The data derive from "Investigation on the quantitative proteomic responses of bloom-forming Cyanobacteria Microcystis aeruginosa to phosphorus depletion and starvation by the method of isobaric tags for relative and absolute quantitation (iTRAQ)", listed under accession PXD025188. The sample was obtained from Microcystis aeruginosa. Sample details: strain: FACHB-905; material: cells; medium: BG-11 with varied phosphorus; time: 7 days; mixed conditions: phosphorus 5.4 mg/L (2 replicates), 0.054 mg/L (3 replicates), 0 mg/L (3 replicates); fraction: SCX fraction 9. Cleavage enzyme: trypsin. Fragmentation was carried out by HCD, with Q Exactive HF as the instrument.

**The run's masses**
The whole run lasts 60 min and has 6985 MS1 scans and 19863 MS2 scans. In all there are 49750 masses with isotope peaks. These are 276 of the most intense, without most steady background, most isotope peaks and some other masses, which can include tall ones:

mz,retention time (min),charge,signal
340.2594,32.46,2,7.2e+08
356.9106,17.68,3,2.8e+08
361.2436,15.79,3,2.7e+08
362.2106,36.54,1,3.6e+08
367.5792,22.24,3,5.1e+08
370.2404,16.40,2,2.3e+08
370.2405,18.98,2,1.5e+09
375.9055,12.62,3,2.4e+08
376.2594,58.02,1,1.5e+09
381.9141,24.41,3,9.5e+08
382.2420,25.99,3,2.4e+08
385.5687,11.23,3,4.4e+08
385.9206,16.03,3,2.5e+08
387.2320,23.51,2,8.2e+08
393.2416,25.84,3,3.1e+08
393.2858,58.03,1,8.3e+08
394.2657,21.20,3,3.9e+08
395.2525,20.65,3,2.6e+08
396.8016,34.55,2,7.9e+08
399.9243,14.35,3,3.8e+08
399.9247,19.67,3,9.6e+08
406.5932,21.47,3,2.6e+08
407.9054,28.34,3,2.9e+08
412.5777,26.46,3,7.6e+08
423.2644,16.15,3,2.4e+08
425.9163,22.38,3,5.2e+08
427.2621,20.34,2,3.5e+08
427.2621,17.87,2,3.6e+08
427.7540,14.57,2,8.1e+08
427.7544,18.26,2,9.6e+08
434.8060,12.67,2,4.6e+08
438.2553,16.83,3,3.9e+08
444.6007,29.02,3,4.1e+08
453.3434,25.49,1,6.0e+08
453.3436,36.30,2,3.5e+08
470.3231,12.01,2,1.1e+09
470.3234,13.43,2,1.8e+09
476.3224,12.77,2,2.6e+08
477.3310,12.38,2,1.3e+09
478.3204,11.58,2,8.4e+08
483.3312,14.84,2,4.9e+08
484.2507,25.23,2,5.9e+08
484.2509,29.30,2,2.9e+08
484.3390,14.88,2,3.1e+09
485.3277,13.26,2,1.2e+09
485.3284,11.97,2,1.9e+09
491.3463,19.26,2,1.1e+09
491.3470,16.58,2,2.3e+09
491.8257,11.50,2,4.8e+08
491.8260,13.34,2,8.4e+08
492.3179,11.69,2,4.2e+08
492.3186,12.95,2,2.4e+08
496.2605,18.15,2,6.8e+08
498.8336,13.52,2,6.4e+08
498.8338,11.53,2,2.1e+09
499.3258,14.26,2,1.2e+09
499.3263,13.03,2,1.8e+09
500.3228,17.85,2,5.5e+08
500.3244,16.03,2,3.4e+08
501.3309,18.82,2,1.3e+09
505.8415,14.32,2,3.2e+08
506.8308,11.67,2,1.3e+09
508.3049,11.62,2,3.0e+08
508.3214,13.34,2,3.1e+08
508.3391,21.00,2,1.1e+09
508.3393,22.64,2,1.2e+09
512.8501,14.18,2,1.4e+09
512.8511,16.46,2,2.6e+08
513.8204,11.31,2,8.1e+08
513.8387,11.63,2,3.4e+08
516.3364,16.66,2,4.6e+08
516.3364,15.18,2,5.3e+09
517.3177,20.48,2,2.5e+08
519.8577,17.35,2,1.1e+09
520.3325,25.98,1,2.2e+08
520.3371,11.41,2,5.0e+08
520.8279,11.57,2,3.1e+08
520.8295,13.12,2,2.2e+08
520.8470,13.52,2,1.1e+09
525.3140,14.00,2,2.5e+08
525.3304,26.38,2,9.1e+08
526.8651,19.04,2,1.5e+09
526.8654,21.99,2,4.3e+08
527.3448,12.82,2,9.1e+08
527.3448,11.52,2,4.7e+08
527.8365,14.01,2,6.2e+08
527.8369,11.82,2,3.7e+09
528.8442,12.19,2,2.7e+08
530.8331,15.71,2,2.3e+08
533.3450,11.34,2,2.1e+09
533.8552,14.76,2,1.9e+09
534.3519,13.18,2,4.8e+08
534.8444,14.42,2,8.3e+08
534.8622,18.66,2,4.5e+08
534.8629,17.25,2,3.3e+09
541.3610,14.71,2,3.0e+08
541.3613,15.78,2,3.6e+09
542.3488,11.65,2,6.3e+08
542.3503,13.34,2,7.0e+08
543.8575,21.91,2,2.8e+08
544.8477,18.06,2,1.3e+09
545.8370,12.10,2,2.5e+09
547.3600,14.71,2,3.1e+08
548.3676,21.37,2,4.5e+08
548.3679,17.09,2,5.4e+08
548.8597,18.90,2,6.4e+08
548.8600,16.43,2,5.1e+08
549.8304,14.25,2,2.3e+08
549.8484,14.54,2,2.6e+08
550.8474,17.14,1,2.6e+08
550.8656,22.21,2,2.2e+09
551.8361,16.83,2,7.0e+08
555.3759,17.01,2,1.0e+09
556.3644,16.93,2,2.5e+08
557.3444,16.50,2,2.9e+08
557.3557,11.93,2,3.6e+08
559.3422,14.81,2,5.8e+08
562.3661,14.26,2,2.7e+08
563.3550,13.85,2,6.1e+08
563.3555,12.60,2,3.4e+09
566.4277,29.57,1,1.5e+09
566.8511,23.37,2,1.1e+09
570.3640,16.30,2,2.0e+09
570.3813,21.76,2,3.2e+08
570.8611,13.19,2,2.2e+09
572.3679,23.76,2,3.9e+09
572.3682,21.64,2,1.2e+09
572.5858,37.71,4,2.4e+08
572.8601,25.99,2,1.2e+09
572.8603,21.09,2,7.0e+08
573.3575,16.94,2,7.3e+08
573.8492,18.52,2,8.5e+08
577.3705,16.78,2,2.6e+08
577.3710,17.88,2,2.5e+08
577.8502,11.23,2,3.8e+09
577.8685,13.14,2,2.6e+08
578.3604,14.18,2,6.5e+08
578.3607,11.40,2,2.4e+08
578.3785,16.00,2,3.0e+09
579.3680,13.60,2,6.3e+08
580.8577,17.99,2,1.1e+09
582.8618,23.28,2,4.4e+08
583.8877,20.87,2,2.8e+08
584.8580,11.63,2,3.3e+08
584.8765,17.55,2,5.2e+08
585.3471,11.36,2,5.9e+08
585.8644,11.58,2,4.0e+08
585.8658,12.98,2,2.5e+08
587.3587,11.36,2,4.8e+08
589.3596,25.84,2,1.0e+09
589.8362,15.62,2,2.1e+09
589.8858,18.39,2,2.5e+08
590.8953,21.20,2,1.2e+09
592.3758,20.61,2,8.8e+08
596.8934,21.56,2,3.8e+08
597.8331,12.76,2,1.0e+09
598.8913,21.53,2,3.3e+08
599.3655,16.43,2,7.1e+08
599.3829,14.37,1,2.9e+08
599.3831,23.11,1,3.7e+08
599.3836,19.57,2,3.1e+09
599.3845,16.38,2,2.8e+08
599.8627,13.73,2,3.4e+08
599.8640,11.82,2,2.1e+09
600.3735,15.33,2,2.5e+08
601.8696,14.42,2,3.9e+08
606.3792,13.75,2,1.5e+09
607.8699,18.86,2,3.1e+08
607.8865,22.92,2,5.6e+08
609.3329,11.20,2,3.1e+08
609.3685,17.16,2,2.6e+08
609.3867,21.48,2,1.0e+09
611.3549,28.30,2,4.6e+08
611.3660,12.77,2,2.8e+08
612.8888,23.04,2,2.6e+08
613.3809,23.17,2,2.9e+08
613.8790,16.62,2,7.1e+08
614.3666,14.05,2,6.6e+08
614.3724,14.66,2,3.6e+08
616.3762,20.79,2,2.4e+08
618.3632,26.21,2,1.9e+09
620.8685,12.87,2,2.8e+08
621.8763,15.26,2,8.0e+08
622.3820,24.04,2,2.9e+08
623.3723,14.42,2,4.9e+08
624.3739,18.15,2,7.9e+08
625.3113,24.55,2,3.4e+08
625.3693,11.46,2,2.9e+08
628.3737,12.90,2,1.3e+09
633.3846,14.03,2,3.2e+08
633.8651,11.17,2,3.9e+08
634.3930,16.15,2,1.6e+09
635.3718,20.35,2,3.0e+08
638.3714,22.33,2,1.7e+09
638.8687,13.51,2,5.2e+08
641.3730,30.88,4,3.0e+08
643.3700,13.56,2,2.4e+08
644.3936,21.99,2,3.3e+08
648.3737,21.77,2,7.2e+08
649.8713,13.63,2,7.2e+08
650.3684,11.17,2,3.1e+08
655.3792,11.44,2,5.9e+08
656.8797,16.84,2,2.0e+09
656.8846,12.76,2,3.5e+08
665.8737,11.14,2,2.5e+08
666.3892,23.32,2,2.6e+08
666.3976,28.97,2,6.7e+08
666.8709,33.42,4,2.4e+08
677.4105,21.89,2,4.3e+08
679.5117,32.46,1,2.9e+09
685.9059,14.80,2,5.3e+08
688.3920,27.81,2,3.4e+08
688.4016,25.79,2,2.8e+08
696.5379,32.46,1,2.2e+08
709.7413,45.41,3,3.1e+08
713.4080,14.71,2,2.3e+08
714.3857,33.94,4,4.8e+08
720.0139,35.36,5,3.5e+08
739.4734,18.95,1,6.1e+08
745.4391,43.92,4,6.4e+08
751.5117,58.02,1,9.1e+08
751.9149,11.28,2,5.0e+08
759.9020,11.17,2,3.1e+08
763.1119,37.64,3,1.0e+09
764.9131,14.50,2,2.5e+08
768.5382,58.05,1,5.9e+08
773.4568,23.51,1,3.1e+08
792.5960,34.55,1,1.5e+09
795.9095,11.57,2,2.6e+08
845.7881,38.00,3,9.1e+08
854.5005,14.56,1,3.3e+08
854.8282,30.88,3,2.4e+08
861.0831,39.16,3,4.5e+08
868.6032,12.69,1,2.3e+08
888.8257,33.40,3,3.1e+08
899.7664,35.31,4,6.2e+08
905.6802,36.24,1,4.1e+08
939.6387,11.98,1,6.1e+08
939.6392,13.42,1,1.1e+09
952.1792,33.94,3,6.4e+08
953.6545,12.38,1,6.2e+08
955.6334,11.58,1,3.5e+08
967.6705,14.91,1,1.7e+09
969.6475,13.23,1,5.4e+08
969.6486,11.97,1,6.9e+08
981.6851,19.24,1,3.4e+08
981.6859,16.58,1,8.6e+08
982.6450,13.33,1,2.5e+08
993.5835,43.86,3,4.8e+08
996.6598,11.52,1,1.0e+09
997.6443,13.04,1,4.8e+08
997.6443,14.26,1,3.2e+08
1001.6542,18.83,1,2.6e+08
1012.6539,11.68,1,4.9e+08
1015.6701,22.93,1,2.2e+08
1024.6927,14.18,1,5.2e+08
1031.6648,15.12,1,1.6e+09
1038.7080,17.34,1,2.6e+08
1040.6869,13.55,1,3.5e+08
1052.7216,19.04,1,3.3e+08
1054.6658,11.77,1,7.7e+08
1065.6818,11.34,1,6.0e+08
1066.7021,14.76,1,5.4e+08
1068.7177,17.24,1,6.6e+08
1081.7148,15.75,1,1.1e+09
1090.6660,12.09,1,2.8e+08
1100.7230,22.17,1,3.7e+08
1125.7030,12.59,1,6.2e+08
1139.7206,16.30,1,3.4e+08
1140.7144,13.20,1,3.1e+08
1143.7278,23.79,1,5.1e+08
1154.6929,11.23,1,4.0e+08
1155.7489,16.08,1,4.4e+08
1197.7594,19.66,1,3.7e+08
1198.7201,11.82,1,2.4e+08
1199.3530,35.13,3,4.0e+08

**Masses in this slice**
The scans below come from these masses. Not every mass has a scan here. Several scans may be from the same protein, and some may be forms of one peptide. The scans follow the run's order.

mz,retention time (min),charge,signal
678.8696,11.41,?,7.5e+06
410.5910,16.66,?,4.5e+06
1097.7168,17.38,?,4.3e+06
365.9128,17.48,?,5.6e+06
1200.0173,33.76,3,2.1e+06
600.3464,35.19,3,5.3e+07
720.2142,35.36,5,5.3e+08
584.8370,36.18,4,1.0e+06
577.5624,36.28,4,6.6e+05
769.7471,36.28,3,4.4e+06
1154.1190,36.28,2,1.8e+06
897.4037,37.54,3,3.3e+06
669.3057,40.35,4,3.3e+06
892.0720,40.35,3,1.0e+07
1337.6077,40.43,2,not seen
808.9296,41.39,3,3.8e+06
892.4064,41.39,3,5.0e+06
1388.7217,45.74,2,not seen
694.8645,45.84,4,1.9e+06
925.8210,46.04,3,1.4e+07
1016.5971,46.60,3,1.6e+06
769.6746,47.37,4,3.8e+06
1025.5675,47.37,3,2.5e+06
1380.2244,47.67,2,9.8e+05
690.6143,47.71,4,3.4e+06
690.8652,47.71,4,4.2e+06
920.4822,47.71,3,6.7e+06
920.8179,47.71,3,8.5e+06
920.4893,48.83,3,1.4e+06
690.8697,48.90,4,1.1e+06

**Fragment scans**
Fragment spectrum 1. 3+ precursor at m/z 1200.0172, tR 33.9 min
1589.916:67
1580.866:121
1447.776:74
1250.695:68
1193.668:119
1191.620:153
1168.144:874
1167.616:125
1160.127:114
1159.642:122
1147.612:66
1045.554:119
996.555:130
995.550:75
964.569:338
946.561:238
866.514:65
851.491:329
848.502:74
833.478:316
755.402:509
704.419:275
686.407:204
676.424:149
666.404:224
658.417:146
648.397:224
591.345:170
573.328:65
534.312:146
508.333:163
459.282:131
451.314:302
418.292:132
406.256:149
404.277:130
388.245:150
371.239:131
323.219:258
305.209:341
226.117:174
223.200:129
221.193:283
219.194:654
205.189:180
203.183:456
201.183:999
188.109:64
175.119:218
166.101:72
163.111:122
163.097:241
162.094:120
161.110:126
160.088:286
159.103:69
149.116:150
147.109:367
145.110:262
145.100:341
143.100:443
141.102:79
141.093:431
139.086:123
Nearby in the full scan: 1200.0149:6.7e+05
Rank 1: [iTRAQ8plex]-AK[iTRAQ8plex]FVYNVLGIQSFVTEATETIPAGK[iTRAQ8plex] via the M+2 peak
ID confidence: 45%
Next best: [iTRAQ8plex]-TFTGLSLAIFSSC[Carbamidomethyl]ILIFFLIQRFRLSSR 10%; [iTRAQ8plex]-AK[iTRAQ8plex]FVYNVLGIQ[Deamidated]SFVTEATETIPAGK[iTRAQ8plex] via the M+1 peak 10%
Explained peaks, taking the likeliest candidate: 451.314 (y1), 666.404 (b6^2), 508.333 (y2), 676.424 (y4), 658.417 (y4-H2O), 1193.668 (precursor-NH3^3)

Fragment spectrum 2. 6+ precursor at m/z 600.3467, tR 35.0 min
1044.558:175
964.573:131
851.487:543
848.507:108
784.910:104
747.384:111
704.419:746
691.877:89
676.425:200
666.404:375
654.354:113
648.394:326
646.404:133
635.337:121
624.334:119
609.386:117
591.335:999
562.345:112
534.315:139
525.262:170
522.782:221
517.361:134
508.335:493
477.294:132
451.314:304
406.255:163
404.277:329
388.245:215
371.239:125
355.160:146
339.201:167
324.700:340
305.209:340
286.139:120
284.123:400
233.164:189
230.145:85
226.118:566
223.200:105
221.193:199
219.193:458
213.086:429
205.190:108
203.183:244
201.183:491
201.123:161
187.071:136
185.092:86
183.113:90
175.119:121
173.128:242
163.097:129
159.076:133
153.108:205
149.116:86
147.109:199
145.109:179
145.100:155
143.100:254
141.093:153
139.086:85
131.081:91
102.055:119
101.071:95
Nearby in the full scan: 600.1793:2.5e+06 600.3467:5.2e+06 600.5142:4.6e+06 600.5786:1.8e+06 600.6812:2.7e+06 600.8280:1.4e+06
Rank 1: [iTRAQ8plex]-AK[iTRAQ8plex]FVYNVLGIQSFVTEATETIPAGK[iTRAQ8plex] via the M+1 peak
ID confidence: 55%
Explained peaks: 508.335 (y2), 666.404 (b6^2), 305.209 (tag ion), 451.314 (y1), 676.425 (y4), 102.055 (Imm-E), 609.386 (b5^2), 562.345 (y3-NH3), 848.507 (b10-H2O^2), 101.071 (Imm-Q)

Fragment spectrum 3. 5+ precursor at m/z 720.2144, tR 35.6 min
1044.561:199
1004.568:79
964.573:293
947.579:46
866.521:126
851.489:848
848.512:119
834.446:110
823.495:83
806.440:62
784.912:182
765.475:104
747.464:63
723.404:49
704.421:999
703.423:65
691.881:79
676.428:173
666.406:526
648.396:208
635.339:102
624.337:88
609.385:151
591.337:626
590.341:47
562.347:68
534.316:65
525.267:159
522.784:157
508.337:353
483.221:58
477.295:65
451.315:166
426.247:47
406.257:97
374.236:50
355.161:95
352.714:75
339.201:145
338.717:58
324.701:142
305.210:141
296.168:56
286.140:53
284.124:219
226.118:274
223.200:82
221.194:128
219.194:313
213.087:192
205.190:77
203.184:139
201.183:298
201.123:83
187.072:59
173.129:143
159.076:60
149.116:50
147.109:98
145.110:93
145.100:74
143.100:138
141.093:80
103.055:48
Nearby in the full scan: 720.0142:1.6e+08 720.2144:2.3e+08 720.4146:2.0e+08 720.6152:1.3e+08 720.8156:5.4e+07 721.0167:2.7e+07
Rank 1: [iTRAQ8plex]-AK[iTRAQ8plex]FVYNVLGIQSFVTEATETIPAGK[iTRAQ8plex] via the M+1 peak
ID confidence: 80%
Explained peaks: 666.406 (b6^2), 508.337 (y2), 676.428 (y4), 451.315 (y1), 609.385 (b5^2), 305.210 (tag ion), 848.512 (b10-H2O^2), 834.446 (y13^2), 562.347 (y3-NH3), 338.717 (y4^2)

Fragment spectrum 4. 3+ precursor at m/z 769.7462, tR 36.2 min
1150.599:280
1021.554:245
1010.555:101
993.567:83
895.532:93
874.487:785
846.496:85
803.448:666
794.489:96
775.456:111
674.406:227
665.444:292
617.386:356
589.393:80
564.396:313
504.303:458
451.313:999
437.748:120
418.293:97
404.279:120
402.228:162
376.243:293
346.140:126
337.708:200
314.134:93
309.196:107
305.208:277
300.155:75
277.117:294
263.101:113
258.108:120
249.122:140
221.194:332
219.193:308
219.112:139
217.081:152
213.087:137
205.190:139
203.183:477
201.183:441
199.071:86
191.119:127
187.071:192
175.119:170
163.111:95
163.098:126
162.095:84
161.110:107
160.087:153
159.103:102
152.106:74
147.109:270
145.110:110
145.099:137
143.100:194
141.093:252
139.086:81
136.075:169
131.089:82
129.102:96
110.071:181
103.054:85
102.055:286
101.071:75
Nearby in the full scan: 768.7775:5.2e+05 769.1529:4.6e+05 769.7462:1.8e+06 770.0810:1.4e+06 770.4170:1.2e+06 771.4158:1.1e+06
Rank 1: [iTRAQ8plex]-AQLGEAFEFDTETLK[iTRAQ8plex]
ID confidence: 99%
Explained peaks: 451.313 (y1), 874.487 (b6), 803.448 (b5), 504.303 (b2), 617.386 (b3), 564.396 (y2), 277.117 (internal FE), 376.243 (b1), 665.444 (y3), 102.055 (Imm-E), 1150.599 (b8), 305.208 (tag ion), 1021.554 (b7), 674.406 (b4), 187.071 (internal GE), 217.081 (internal DT), 249.122 (internal FE-CO), 219.112 (internal AF), 258.108 (internal GEA), 263.101 (internal FD), 775.456 (a5), 1010.555 (y6), 794.489 (y4), 895.532 (y5), 199.071 (internal DT-H2O), 846.496 (a6), 589.393 (a3), 101.071 (Imm-Q), 300.155 (internal LGE)

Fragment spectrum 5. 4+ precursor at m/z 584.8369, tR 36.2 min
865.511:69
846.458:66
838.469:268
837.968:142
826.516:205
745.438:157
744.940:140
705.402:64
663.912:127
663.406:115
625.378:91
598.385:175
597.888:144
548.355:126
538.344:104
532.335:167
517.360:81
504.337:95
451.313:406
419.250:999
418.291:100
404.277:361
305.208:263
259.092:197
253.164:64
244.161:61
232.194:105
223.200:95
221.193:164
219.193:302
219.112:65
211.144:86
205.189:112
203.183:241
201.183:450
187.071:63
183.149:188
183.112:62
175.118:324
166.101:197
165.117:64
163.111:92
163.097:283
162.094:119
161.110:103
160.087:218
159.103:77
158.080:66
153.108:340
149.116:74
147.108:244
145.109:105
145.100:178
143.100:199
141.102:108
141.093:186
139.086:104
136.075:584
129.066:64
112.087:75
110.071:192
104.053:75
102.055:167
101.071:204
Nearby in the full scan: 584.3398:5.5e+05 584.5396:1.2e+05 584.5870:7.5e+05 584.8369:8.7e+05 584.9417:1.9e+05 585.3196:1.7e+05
Rank 1: [iTRAQ8plex]-NIQGEYMVLRPASIVAIR via the M+2 peak
ID confidence: 99%
Explained peaks: 419.250 (b1), 136.075 (Imm-Y), 175.118 (y1), 838.469 (y15^2 iso1), 826.516 (y8), 101.071 (Imm-Q), 598.385 (y11^2 iso1), 532.335 (b2), 102.055 (Imm-E), 745.438 (y13^2 iso1), 597.888 (y11^2), 837.968 (y15^2), 744.940 (y13^2), 663.912 (y12^2 iso1), 548.355 (y10^2), 663.406 (y12^2), 504.337 (a2), 104.053 (Imm-M), 112.087 (Imm-R-NH3), 846.458 (b5)

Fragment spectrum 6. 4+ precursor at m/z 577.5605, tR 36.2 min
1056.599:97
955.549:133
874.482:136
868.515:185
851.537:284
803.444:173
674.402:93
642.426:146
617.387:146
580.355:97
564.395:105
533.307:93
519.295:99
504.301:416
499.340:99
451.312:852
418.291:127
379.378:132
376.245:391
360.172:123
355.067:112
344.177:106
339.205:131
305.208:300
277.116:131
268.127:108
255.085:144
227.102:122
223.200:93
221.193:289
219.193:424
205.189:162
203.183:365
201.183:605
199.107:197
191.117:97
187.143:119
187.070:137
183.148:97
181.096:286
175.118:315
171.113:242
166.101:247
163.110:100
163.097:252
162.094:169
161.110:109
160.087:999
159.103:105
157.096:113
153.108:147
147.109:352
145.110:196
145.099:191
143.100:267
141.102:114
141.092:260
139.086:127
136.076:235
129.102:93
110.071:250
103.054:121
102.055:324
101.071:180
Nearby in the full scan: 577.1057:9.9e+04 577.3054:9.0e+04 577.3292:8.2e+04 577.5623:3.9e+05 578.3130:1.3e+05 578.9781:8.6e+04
The same neutral mass as scan 4, in a different charge state and at about the same time. The peaks in common include that scan's b1, b2, b3, b4, b5, b6, y1 and y2.
Rank 1: [iTRAQ8plex]-AQLGEAFEFDTETLK[iTRAQ8plex]
ID confidence: 99%
Explained peaks: 451.312 (y1), 504.301 (b2), 376.245 (b1), 102.055 (Imm-E), 305.208 (tag ion), 101.071 (Imm-Q), 803.444 (b5), 617.387 (b3), 874.482 (b6), 564.395 (y2), 674.402 (b4)

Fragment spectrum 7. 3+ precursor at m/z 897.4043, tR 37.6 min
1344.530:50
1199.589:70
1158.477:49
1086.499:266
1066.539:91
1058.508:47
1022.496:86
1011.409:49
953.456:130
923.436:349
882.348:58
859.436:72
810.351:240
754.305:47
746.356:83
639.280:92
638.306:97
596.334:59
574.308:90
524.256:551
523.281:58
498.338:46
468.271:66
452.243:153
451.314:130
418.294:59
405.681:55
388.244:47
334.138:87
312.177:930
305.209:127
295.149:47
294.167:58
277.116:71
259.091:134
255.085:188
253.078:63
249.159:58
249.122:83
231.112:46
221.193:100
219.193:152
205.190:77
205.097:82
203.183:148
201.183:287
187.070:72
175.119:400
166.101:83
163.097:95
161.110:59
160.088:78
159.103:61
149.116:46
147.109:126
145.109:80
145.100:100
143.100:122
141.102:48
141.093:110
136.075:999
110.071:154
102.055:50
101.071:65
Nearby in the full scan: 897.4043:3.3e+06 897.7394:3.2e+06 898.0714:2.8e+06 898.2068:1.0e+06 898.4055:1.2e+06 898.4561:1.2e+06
Rank 1: [iTRAQ8plex]-M[Oxidation]AN[Deamidated]GDLYLFGEFEQDDPDHR
ID confidence: 98%
Explained peaks: 136.075 (Imm-Y), 312.177 (y2), 524.256 (y4), 175.119 (y1), 923.436 (b6), 1086.499 (b7), 810.351 (b5), 110.071 (Imm-H), 452.243 (b1), 305.209 (tag ion), 638.306 (b3), 639.280 (y5), 574.308 (b3-CH4SO), 334.138 (internal FGE), 1022.496 (b7-CH4SO), 746.356 (b5-CH4SO), 249.122 (internal EF-CO), 205.097 (y3-H2O^2), 859.436 (b6-CH4SO), 187.070 (internal AN[Deamidated]), 277.116 (internal EF), 1199.589 (b8), 101.071 (Imm-Q), 882.348 (y7), 523.281 (b2), 294.167 (y2-H2O), 102.055 (Imm-E), 1344.530 (y11), 1158.477 (y9), 1011.409 (y8), 754.305 (y6), 1058.508 (a7), 295.149 (y2-NH3)

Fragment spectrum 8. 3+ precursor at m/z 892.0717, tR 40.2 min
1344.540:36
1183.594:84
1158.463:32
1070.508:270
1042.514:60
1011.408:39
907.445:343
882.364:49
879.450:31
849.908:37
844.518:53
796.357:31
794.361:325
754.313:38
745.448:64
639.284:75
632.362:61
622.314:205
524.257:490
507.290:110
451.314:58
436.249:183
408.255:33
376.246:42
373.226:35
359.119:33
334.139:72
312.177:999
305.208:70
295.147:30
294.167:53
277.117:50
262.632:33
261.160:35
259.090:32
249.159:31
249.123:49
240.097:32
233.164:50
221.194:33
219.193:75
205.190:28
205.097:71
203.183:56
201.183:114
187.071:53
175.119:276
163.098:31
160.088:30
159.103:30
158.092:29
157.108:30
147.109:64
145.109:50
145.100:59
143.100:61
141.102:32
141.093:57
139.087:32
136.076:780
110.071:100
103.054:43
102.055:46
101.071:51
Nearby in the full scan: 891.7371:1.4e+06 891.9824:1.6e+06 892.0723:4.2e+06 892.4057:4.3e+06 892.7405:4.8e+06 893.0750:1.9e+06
Compared with scan 7, this peptide measures about 16.00 Da lighter. Shared peaks include that scan's y2, y4, y5, y6, y7, y8, y9 and y11. Shifted by that mass: scan 7's b1 to 436.249, b2 to 507.290, b3 to 622.314, b5 to 794.361, b6 to 907.445.
Rank 1: [iTRAQ8plex]-MAN[Deamidated]GDLYLFGEFEQDDPDHR
ID confidence: 99%
Explained peaks: 312.177 (y2), 136.076 (Imm-Y), 524.257 (y4), 907.445 (b6), 794.361 (b5), 175.119 (y1), 1070.508 (b7), 622.314 (b3), 436.249 (b1), 507.290 (b2), 110.071 (Imm-H), 1183.594 (b8), 639.284 (y5), 334.139 (internal FGE), 205.097 (y3-H2O^2), 1042.514 (a7), 294.167 (y2-H2O), 187.071 (internal AN[Deamidated]), 101.071 (Imm-Q), 277.117 (internal EF), 233.164 (internal LF-CO), 882.364 (y7), 249.123 (internal EF-CO), 102.055 (Imm-E), 1011.408 (y8), 754.313 (y6), 1344.540 (y11), 261.160 (internal LF), 359.119 (internal QDD), 408.255 (a1), 262.632 (y4^2), 1158.463 (y9), 879.450 (a6), 295.147 (y2-NH3), 157.108 (y1-H2O), 158.092 (y1-NH3)

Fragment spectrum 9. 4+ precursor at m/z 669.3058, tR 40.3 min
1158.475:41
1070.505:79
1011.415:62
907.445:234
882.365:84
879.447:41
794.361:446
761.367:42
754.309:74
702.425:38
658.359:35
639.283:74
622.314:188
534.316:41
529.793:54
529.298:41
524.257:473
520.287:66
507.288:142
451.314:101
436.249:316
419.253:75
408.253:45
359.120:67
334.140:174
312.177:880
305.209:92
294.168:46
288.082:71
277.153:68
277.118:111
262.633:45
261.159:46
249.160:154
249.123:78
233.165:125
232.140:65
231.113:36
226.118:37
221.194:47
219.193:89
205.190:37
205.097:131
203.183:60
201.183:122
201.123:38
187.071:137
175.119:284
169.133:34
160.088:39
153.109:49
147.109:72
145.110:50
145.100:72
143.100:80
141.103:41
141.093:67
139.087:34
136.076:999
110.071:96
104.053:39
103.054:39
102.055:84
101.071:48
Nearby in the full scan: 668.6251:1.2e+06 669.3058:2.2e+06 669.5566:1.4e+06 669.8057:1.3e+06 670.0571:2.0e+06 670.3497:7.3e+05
The same neutral mass as scan 8, in a different charge state and at about the same time. Shared peaks include scan 8's y2, y4, y4^2, y5, y6, y7, y8 and y9.
Rank 1: [iTRAQ8plex]-MAN[Deamidated]GDLYLFGEFEQDDPDHR
ID confidence: 99%
Explained peaks: 136.076 (Imm-Y), 312.177 (y2), 524.257 (y4), 794.361 (b5), 436.249 (b1), 175.119 (y1), 907.445 (b6), 622.314 (b3), 334.140 (internal FGE), 249.160 (internal LY-CO), 507.288 (b2), 187.071 (internal AN[Deamidated]), 205.097 (y3-H2O^2), 233.165 (internal LF-CO), 277.118 (internal EF), 110.071 (Imm-H), 305.209 (tag ion), 102.055 (Imm-E), 882.365 (y7), 1070.505 (b7), 249.123 (internal EF-CO), 639.283 (y5), 754.309 (y6), 288.082 (internal N[Deamidated]GD), 277.153 (internal LY), 359.120 (internal QDD), 1011.415 (y8), 101.071 (Imm-Q), 294.168 (y2-H2O), 261.159 (internal LF), 408.253 (a1), 262.633 (y4^2), 1158.475 (y9), 879.447 (a6), 104.053 (Imm-M)

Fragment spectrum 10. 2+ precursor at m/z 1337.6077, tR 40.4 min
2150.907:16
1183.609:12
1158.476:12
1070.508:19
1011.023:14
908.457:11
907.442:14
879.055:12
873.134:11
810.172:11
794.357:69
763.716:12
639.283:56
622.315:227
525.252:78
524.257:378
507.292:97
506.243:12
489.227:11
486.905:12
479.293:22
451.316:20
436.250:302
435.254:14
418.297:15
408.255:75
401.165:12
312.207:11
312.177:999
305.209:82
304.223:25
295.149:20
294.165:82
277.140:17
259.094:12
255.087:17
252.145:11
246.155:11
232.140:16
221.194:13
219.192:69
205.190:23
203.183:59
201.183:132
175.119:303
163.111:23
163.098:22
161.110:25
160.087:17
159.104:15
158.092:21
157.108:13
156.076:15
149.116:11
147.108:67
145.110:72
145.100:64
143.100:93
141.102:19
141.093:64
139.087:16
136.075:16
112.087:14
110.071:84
Same neutral mass as scan 9, at another charge and at about the same time. Recurring here: scan 9's b5, b6, b7, y1, y2, y4, y5 and y9.
Rank 1: [iTRAQ8plex]-MAN[Deamidated]GDLYLFGEFEQDDPDHR
ID confidence: 99%
Explained peaks: 312.177 (y2), 524.257 (y4), 175.119 (y1), 436.250 (b1), 622.315 (b3), 507.292 (b2), 110.071 (Imm-H), 294.165 (y2-H2O), 305.209 (tag ion), 408.255 (a1), 794.357 (b5), 639.283 (y5), 479.293 (a2), 158.092 (y1-NH3), 295.149 (y2-NH3), 1070.508 (b7), 136.075 (Imm-Y), 2150.907 (y18-NH3), 112.087 (Imm-R-NH3), 907.442 (b6), 157.108 (y1-H2O), 506.243 (y4-H2O), 1158.476 (y9), 401.165 (internal N[Deamidated]GDL)

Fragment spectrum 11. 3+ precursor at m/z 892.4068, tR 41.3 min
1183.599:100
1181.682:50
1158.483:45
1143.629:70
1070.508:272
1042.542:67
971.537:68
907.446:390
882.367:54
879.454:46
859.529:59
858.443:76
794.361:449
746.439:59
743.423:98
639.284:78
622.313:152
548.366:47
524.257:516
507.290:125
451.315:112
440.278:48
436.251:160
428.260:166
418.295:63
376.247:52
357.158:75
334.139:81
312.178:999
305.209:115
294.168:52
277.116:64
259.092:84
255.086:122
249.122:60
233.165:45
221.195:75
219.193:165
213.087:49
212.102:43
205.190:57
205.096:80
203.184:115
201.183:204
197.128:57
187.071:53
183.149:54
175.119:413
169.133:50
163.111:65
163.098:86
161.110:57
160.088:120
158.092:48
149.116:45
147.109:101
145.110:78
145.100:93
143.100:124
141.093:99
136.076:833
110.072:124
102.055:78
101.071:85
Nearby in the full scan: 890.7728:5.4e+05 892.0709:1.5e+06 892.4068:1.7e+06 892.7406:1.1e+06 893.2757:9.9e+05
Rank 1: [iTRAQ8plex]-MAN[Deamidated]GDLYLFGEFEQDDPDHR via the M+1 peak
ID confidence: 90%
Explained peaks: 312.178 (y2), 136.076 (Imm-Y), 524.257 (y4), 794.361 (b5), 175.119 (y1), 907.446 (b6), 1070.508 (b7), 436.251 (b1), 622.313 (b3), 507.290 (b2), 110.072 (Imm-H), 1183.599 (b8), 101.071 (Imm-Q), 334.139 (internal FGE), 205.096 (internal FG), 102.055 (Imm-E), 639.284 (y5), 277.116 (internal EF), 249.122 (internal EF-CO), 882.367 (y7), 187.071 (internal AN[Deamidated]), 294.168 (y2-H2O), 213.087 (internal DP), 158.092 (y1-NH3), 879.454 (a6), 1158.483 (y9)

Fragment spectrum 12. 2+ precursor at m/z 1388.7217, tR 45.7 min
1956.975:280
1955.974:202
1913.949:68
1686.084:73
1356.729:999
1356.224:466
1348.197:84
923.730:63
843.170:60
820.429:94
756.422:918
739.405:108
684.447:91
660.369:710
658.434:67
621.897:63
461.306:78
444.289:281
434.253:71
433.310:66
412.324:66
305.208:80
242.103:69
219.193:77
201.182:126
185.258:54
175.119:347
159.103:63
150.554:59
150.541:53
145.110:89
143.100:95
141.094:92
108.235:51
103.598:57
Rank 1: [iTRAQ8plex]-RM[Oxidation]PN[Deamidated]FFETFPVVLTDSEGIVR via the M+1 peak
ID confidence: 80%
Next best: [iTRAQ8plex]-RM[Oxidation]PNFFETFPVVLTDSEGIVR via the M+2 peak 5%
Explained peaks, taking the likeliest candidate: 756.422 (b4-CH4SO), 660.369 (y6), 175.119 (y1), 444.289 (y4), 1956.975 (y17 iso1), 1955.974 (y17), 820.429 (b4), 305.208 (tag ion), 461.306 (b1), 433.310 (a1)

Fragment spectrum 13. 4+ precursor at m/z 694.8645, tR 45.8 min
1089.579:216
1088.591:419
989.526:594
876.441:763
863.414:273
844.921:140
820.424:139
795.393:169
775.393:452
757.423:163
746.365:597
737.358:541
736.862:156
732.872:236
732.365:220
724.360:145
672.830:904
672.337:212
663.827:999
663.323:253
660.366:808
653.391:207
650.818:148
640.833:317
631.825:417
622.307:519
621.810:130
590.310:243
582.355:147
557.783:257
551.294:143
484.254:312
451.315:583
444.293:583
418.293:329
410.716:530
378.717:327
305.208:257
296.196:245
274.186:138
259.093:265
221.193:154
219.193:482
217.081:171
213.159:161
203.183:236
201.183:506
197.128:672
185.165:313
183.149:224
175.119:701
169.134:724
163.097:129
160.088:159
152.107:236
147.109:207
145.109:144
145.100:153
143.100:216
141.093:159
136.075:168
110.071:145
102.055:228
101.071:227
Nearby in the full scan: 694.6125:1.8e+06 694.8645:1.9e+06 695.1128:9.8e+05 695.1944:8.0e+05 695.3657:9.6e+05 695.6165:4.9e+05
Rank 1: [iTRAQ8plex]-RM[Oxidation]PN[Deamidated]FFETFPVVLTDSEGIVR via the M+1 peak
ID confidence: 90%
Explained peaks: 663.827 (b8-H2O^2), 672.830 (b8^2), 660.366 (y6), 876.441 (y8), 169.134 (internal PV-CO), 175.119 (y1), 197.128 (internal PV), 746.365 (b9^2), 989.526 (y9), 444.293 (y4), 737.358 (b9-H2O^2), 410.716 (b4^2), 622.307 (b7^2), 775.393 (y7), 1088.591 (y10), 185.165 (internal VL-CO), 484.254 (b5^2), 557.783 (b6^2), 296.196 (internal PVV), 102.055 (Imm-E), 217.081 (internal TD), 213.159 (internal VL), 820.424 (b4), 274.186 (y2)

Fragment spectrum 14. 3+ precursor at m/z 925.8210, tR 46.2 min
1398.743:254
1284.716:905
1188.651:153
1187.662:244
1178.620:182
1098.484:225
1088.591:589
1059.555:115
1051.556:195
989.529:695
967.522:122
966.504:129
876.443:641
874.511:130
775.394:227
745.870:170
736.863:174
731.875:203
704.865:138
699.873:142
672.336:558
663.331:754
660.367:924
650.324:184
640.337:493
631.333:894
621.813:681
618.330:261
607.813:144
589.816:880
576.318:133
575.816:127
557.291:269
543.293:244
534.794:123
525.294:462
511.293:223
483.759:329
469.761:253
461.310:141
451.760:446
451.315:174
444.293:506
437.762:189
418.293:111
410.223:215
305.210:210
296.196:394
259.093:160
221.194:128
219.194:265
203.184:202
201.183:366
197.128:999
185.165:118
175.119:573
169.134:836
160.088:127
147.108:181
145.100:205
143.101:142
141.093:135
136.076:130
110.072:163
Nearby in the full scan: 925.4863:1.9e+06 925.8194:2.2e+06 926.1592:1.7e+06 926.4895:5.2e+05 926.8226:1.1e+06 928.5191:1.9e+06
Rank 1: [iTRAQ8plex]-RM[Oxidation]PNFFETFPVVLTDSEGIVR via the M+1 peak
ID confidence: 99%
Explained peaks: 197.128 (internal PV), 660.367 (y6), 1284.716 (y12), 169.134 (internal PV-CO), 663.331 (b8-H2O^2), 989.529 (y9), 621.813 (b7^2), 876.443 (y8), 1088.591 (y10), 175.119 (y1), 672.336 (b8^2), 444.293 (y4), 296.196 (internal PVV), 483.759 (b5^2), 557.291 (b6^2), 1187.662 (y11), 775.394 (y7), 410.223 (b4^2), 305.210 (tag ion), 1178.620 (b7-CH4SO), 736.863 (b9-H2O^2), 745.870 (b9^2), 461.310 (b1), 966.504 (b5)

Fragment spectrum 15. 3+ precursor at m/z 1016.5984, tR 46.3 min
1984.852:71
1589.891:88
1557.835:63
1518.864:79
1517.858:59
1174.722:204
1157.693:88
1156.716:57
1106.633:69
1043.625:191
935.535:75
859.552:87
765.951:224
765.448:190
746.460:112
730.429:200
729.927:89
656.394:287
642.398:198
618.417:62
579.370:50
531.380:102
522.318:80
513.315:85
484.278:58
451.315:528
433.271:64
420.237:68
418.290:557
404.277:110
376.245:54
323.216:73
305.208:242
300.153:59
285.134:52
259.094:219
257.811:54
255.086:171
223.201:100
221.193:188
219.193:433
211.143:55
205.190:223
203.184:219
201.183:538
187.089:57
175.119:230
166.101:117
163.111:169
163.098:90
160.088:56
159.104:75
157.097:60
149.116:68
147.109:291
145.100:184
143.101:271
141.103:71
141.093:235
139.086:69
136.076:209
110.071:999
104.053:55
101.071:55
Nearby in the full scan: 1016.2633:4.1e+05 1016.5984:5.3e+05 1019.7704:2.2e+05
Rank 1: [iTRAQ8plex]-LISQLTTLHFAPTTLAVENLQK[iTRAQ8plex] via the M+1 peak
ID confidence: 40%
Next best: [iTRAQ8plex]-LISQLTTLHFAPTTLAVEN[Deamidated]LQK[iTRAQ8plex] 20%
Explained peaks, taking the likeliest candidate: 110.071 (Imm-H), 418.290 (b1), 451.315 (y1), 656.394 (b9^2), 305.208 (tag ion), 765.951 (b11^2 iso1), 1174.722 (b8), 730.429 (b10^2 iso1), 1043.625 (b7-H2O), 765.448 (b11^2), 746.460 (b4), 531.380 (b2), 729.927 (b10^2), 1157.693 (b8-NH3), 859.552 (b5), 1518.864 (y11 iso1), 935.535 (y5), 618.417 (b3), 1517.858 (y11), 300.153 (internal PTT), 1156.716 (b8-H2O), 101.071 (Imm-Q), 579.370 (y2)

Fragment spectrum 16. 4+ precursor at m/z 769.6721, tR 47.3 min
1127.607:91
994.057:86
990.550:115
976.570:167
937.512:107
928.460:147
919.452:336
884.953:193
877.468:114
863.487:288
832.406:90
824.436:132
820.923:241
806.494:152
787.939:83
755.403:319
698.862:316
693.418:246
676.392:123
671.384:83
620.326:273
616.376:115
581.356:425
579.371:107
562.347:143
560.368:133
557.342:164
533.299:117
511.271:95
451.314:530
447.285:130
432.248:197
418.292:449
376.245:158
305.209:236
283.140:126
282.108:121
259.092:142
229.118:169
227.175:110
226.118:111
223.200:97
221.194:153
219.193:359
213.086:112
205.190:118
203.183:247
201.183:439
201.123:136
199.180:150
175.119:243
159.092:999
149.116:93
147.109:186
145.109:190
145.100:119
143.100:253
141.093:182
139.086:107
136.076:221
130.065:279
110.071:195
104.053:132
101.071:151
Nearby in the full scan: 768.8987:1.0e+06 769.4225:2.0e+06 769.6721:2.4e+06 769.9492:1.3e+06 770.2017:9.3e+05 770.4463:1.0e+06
Rank 1: [iTRAQ8plex]-AALMGELHGPDLMQSWLLLN[Deamidated]QK[iTRAQ8plex] via the M+1 peak
ID confidence: 90%
Explained peaks: 159.092 (Imm-W), 451.314 (y1), 919.452 (b15-H2O^2), 755.403 (b12^2), 698.862 (b11^2), 820.923 (b13^2), 305.209 (tag ion), 110.071 (Imm-H), 884.953 (b14^2), 376.245 (b1), 101.071 (Imm-Q), 928.460 (b15^2), 562.347 (y2-NH3), 560.368 (b3), 104.053 (Imm-M), 447.285 (b2), 676.392 (y3-H2O), 990.550 (b7), 877.468 (b6), 579.371 (y2), 937.512 (y13-NH3^2), 1127.607 (b8)

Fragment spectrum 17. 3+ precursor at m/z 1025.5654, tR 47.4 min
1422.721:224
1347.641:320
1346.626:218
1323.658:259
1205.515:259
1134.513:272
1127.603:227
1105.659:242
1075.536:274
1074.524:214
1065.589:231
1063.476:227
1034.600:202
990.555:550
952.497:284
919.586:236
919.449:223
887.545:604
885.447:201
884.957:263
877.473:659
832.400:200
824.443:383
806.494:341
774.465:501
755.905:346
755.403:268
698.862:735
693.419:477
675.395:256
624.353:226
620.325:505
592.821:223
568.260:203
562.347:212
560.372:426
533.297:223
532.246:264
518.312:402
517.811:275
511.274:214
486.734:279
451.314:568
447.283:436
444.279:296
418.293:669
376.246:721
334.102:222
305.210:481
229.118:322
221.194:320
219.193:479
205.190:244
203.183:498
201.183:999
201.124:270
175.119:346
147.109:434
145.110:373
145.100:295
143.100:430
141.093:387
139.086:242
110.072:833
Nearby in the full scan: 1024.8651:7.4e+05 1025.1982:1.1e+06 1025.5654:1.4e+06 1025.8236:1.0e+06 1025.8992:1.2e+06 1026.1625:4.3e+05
Rank 1: [iTRAQ8plex]-AALMGELHGPDLMQSWLLLNQK[iTRAQ8plex] via the M+1 peak
ID confidence: 85%
Explained peaks: 110.072 (Imm-H), 698.862 (b11^2), 376.246 (b1), 877.473 (b6), 451.314 (y1), 990.555 (b7), 305.210 (tag ion), 693.419 (y3), 447.283 (b2), 560.372 (b3), 755.905 (b12^2 iso1), 806.494 (y4), 755.403 (b12^2), 884.957 (b14^2), 919.586 (y5), 1127.603 (b8), 592.821 (b9^2), 919.449 (b15-H2O^2), 562.347 (y2-NH3)

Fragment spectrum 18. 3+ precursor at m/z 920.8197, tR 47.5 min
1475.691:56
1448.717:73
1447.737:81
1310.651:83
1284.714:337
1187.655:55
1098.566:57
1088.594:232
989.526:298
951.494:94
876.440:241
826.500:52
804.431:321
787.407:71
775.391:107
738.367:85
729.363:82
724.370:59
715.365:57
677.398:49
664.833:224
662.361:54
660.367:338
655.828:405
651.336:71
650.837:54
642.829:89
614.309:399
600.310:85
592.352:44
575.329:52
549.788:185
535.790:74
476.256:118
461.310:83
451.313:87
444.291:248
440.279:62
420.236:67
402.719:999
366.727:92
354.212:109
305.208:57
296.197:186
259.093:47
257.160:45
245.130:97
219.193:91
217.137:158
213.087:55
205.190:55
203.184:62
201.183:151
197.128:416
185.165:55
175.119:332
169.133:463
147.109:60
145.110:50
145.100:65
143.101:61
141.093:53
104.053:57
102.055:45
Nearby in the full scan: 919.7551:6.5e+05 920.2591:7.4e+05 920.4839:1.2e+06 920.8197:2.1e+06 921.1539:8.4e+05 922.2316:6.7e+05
Rank 1: [iTRAQ8plex]-RMPN[Deamidated]FFETFPVVLTDSEGIVR via the M+1 peak
ID confidence: 90%
Explained peaks: 402.719 (b4^2), 169.133 (internal PV-CO), 197.128 (internal PV), 655.828 (b8-H2O^2), 614.309 (b7^2), 660.367 (y6), 1284.714 (y12), 175.119 (y1), 804.431 (b4), 989.526 (y9), 444.291 (y4), 876.440 (y8), 1088.594 (y10), 664.833 (b8^2), 296.197 (internal PVV), 549.788 (b6^2), 476.256 (b5^2), 775.391 (y7), 245.130 (internal FP), 951.494 (b5), 738.367 (b9^2), 1310.651 (b8-H2O), 461.310 (b1), 729.363 (b9-H2O^2), 535.790 (y10-H2O^2), 787.407 (b4-NH3), 1098.566 (b6), 104.053 (Imm-M), 213.087 (internal PN[Deamidated]), 1187.655 (y11), 575.329 (b2-NH3), 257.160 (y2-NH3), 102.055 (Imm-E), 592.352 (b2)

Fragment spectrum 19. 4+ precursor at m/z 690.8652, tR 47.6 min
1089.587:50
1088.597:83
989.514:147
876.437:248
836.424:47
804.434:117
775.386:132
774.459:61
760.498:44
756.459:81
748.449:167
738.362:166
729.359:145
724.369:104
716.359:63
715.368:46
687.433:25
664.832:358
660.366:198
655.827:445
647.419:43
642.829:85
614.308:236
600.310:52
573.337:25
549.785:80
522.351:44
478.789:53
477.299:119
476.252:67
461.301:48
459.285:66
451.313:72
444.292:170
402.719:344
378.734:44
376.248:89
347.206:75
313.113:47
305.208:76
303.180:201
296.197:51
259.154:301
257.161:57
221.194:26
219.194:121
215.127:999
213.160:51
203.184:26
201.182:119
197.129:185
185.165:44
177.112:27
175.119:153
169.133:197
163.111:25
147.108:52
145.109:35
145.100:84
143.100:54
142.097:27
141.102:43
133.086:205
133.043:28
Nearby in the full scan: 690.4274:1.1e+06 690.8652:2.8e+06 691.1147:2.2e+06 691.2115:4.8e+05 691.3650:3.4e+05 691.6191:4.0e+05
Rank 1: [iTRAQ8plex]-RMPN[Deamidated]FFETFPVVLTDSEGIVR via the M+1 peak
ID confidence: 90%
Explained peaks: 655.827 (b8-H2O^2), 664.832 (b8^2), 402.719 (b4^2), 876.437 (y8), 614.308 (b7^2), 660.366 (y6), 169.133 (internal PV-CO), 197.129 (internal PV), 444.292 (y4), 738.362 (b9^2), 175.119 (y1), 989.514 (y9), 729.359 (b9-H2O^2), 775.386 (y7), 804.434 (b4), 1088.597 (y10), 549.785 (b6^2), 476.252 (b5^2), 257.161 (y2-NH3), 296.197 (internal PVV), 213.160 (internal VL), 836.424 (b11^2), 185.165 (internal VL-CO), 573.337 (y5)

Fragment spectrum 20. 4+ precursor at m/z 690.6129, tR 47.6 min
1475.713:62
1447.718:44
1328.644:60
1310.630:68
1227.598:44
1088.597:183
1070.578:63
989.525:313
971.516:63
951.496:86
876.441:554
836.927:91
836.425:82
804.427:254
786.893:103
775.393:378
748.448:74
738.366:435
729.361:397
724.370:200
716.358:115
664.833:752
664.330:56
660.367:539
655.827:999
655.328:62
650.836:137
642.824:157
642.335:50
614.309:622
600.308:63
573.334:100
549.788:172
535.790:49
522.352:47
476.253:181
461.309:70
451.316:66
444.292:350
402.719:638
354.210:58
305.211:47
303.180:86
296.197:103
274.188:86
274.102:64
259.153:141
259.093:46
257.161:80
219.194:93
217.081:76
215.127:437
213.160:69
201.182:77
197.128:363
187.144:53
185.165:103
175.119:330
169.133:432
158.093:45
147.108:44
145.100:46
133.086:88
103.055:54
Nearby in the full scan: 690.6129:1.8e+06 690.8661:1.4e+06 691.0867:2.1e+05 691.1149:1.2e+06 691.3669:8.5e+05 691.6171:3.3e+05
Rank 1: [iTRAQ8plex]-RMPN[Deamidated]FFETFPVVLTDSEGIVR
ID confidence: 98%
Explained peaks: 655.827 (b8-H2O^2), 664.833 (b8^2), 402.719 (b4^2), 614.309 (b7^2), 876.441 (y8), 660.367 (y6), 738.366 (b9^2), 169.133 (internal PV-CO), 729.361 (b9-H2O^2), 775.393 (y7), 197.128 (internal PV), 444.292 (y4), 175.119 (y1), 989.525 (y9), 804.427 (b4), 1088.597 (y10), 476.253 (b5^2), 549.788 (b6^2), 786.893 (b10^2), 185.165 (internal VL-CO), 296.197 (internal PVV), 573.334 (y5), 836.927 (b11^2 iso1), 274.188 (y2), 951.496 (b5), 836.425 (b11^2), 257.161 (y2-NH3), 217.081 (internal TD), 461.309 (b1), 213.160 (internal VL), 274.102 (internal SEG), 1070.578 (y10-H2O), 971.516 (y9-H2O), 535.790 (y10-H2O^2), 305.211 (tag ion), 158.093 (y1-NH3)

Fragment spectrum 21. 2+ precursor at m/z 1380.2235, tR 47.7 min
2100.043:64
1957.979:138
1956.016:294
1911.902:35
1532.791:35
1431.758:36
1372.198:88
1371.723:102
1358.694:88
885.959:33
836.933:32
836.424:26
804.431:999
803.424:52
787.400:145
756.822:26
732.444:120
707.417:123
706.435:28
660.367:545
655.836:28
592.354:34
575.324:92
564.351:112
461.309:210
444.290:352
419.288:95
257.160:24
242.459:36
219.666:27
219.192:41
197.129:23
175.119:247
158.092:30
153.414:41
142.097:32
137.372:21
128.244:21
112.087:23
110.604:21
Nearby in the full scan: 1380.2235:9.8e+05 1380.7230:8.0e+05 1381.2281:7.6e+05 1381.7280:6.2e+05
Same neutral mass as scan 20, at another charge and at about the same time. Shared peaks include that scan's b1, b4, b11^2, y1, y4 and y6.
Rank 1: [iTRAQ8plex]-RMPN[Deamidated]FFETFPVVLTDSEGIVR
ID confidence: 90%
Explained peaks: 804.431 (b4), 660.367 (y6), 444.290 (y4), 1956.016 (y17), 175.119 (y1), 461.309 (b1), 787.400 (b4-NH3), 564.351 (a2), 1371.723 (precursor-NH3^2), 575.324 (b2-NH3), 2100.043 (b15), 1431.758 (y13), 592.354 (b2), 885.959 (b12^2), 836.933 (b11^2 iso1), 158.092 (y1-NH3), 836.424 (b11^2), 257.160 (y2-NH3), 112.087 (Imm-R-NH3), 197.129 (internal PV)

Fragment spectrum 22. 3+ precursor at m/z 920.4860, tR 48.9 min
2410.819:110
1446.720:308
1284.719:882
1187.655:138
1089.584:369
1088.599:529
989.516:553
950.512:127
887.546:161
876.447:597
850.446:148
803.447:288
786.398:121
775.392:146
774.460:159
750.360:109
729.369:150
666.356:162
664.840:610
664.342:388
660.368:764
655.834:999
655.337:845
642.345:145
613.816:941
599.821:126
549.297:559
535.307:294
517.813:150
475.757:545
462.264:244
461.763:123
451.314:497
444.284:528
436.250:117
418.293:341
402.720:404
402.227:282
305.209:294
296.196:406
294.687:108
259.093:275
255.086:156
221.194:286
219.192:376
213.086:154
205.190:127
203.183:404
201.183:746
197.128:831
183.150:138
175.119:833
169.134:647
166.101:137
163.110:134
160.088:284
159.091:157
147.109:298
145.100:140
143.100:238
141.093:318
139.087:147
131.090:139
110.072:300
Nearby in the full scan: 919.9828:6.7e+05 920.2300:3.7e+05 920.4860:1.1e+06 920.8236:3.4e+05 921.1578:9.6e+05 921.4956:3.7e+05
Rank 1: [iTRAQ8plex]-RMPNFFETFPVVLTDSEGIVR via the M+1 peak
ID confidence: 99%
Explained peaks: 655.834 (b8-NH3^2), 613.816 (b7^2), 1284.719 (y12), 655.337 (b8-H2O^2), 175.119 (y1), 197.128 (internal PV), 660.368 (y6), 169.134 (internal PV-CO), 664.840 (b8^2 iso1), 876.447 (y8), 549.297 (b6^2), 989.516 (y9), 475.757 (b5^2), 1088.599 (y10), 296.196 (internal PVV), 664.342 (b8^2), 305.209 (tag ion), 803.447 (b4), 402.227 (b4^2), 729.369 (b9-NH3^2), 775.392 (y7), 642.345 (y6-H2O), 1187.655 (y11), 950.512 (b5), 786.398 (b10^2)

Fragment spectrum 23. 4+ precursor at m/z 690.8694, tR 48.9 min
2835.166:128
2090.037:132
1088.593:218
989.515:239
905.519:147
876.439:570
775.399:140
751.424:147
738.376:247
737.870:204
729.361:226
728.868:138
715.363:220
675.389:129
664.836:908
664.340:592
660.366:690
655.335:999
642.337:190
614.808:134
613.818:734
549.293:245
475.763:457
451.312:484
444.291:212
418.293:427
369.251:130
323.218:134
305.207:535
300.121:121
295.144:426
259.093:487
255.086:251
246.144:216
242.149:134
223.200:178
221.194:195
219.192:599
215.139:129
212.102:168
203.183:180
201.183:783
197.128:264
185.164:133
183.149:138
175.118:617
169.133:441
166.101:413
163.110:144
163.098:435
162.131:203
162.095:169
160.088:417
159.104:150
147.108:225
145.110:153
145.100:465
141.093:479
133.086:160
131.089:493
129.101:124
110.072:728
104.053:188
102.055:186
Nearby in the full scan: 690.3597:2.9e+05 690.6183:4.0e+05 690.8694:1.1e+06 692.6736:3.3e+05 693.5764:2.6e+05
Rank 1: [iTRAQ8plex]-RMPNFFETFPVVLTDSEGIVR via the M+2 peak
ID confidence: 99%
Explained peaks: 655.335 (b8-H2O^2), 664.836 (b8^2 iso1), 613.818 (b7^2), 660.366 (y6), 175.118 (y1), 664.340 (b8^2), 876.439 (y8), 475.763 (b5^2), 738.376 (b9^2 iso1), 549.293 (b6^2), 989.515 (y9), 729.361 (b9-NH3^2), 1088.593 (y10), 444.291 (y4), 737.870 (b9^2), 104.053 (Imm-M), 102.055 (Imm-E), 775.399 (y7), 728.868 (b9-H2O^2)

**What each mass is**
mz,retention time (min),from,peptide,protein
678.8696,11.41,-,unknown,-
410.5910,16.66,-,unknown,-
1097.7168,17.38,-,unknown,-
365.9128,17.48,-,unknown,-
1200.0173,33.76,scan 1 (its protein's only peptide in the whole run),[iTRAQ8plex]-AK[iTRAQ8plex]FVYNVLGIQSFVTEATETIPAGK[iTRAQ8plex] via the M+2 peak (only a guess),"Arylsulfatase like (B0JJY6), if the peptide is right (rests on one peptide)"
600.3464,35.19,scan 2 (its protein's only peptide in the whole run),[iTRAQ8plex]-AK[iTRAQ8plex]FVYNVLGIQSFVTEATETIPAGK[iTRAQ8plex] via the M+1 peak (uncertain),"Arylsulfatase like (B0JJY6), if the peptide is right (rests on one peptide)"
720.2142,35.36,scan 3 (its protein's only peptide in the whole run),[iTRAQ8plex]-AK[iTRAQ8plex]FVYNVLGIQSFVTEATETIPAGK[iTRAQ8plex] via the M+1 peak (uncertain),"Arylsulfatase like (B0JJY6), if the peptide is right (rests on one peptide)"
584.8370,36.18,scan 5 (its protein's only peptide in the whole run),[iTRAQ8plex]-NIQGEYMVLRPASIVAIR via the M+2 peak,Uncharacterized protein (B0JLI4) (rests on one peptide)
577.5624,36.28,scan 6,[iTRAQ8plex]-AQLGEAFEFDTETLK[iTRAQ8plex],psbB
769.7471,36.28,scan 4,[iTRAQ8plex]-AQLGEAFEFDTETLK[iTRAQ8plex],psbB
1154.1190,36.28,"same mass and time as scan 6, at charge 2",[iTRAQ8plex]-AQLGEAFEFDTETLK[iTRAQ8plex],psbB
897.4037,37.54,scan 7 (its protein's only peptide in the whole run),[iTRAQ8plex]-M[Oxidation]AN[Deamidated]GDLYLFGEFEQDDPDHR,Uncharacterized protein (B0JW79) (rests on one peptide)
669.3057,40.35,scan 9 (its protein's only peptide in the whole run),[iTRAQ8plex]-MAN[Deamidated]GDLYLFGEFEQDDPDHR,Uncharacterized protein (B0JW79) (rests on one peptide)
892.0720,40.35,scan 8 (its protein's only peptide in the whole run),[iTRAQ8plex]-MAN[Deamidated]GDLYLFGEFEQDDPDHR,Uncharacterized protein (B0JW79) (rests on one peptide)
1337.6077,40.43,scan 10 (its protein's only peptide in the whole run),[iTRAQ8plex]-MAN[Deamidated]GDLYLFGEFEQDDPDHR,Uncharacterized protein (B0JW79) (rests on one peptide)
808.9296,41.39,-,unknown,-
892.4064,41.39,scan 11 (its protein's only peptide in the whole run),[iTRAQ8plex]-MAN[Deamidated]GDLYLFGEFEQDDPDHR via the M+1 peak,Uncharacterized protein (B0JW79) (rests on one peptide)
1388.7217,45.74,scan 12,[iTRAQ8plex]-RM[Oxidation]PN[Deamidated]FFETFPVVLTDSEGIVR via the M+1 peak (uncertain),psbB
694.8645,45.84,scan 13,[iTRAQ8plex]-RM[Oxidation]PN[Deamidated]FFETFPVVLTDSEGIVR via the M+1 peak,psbB
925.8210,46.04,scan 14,[iTRAQ8plex]-RM[Oxidation]PNFFETFPVVLTDSEGIVR via the M+1 peak,psbB
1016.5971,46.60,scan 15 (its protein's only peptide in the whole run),[iTRAQ8plex]-LISQLTTLHFAPTTLAVENLQK[iTRAQ8plex] via the M+1 peak (only a guess),"UDP-N-acetylglucosamine 2-epimerase (non-hydrolyzing) (B0JP98), if the peptide is right (rests on one peptide)"
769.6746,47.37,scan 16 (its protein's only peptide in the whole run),[iTRAQ8plex]-AALMGELHGPDLMQSWLLLN[Deamidated]QK[iTRAQ8plex] via the M+1 peak,gltX (rests on one peptide)
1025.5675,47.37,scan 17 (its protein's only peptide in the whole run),[iTRAQ8plex]-AALMGELHGPDLMQSWLLLNQK[iTRAQ8plex] via the M+1 peak,gltX (rests on one peptide)
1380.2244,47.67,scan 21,[iTRAQ8plex]-RMPN[Deamidated]FFETFPVVLTDSEGIVR,psbB
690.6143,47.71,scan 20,[iTRAQ8plex]-RMPN[Deamidated]FFETFPVVLTDSEGIVR,psbB
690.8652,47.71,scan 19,[iTRAQ8plex]-RMPN[Deamidated]FFETFPVVLTDSEGIVR via the M+1 peak,psbB
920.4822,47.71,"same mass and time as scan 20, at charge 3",[iTRAQ8plex]-RMPN[Deamidated]FFETFPVVLTDSEGIVR,psbB
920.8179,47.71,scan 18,[iTRAQ8plex]-RMPN[Deamidated]FFETFPVVLTDSEGIVR via the M+1 peak,psbB
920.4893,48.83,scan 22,[iTRAQ8plex]-RMPNFFETFPVVLTDSEGIVR via the M+1 peak,psbB
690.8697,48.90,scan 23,[iTRAQ8plex]-RMPNFFETFPVVLTDSEGIVR via the M+2 peak,psbB

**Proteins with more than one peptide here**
- Scans 4, 6, 12, 13, 14, 18, 19, 20, 21, 22 and 23: 2 peptides of Photosystem II CP47 reaction center protein (psbB, B0JLU7). These scans cover residues 358-378 and 424-438 of its 508 residues.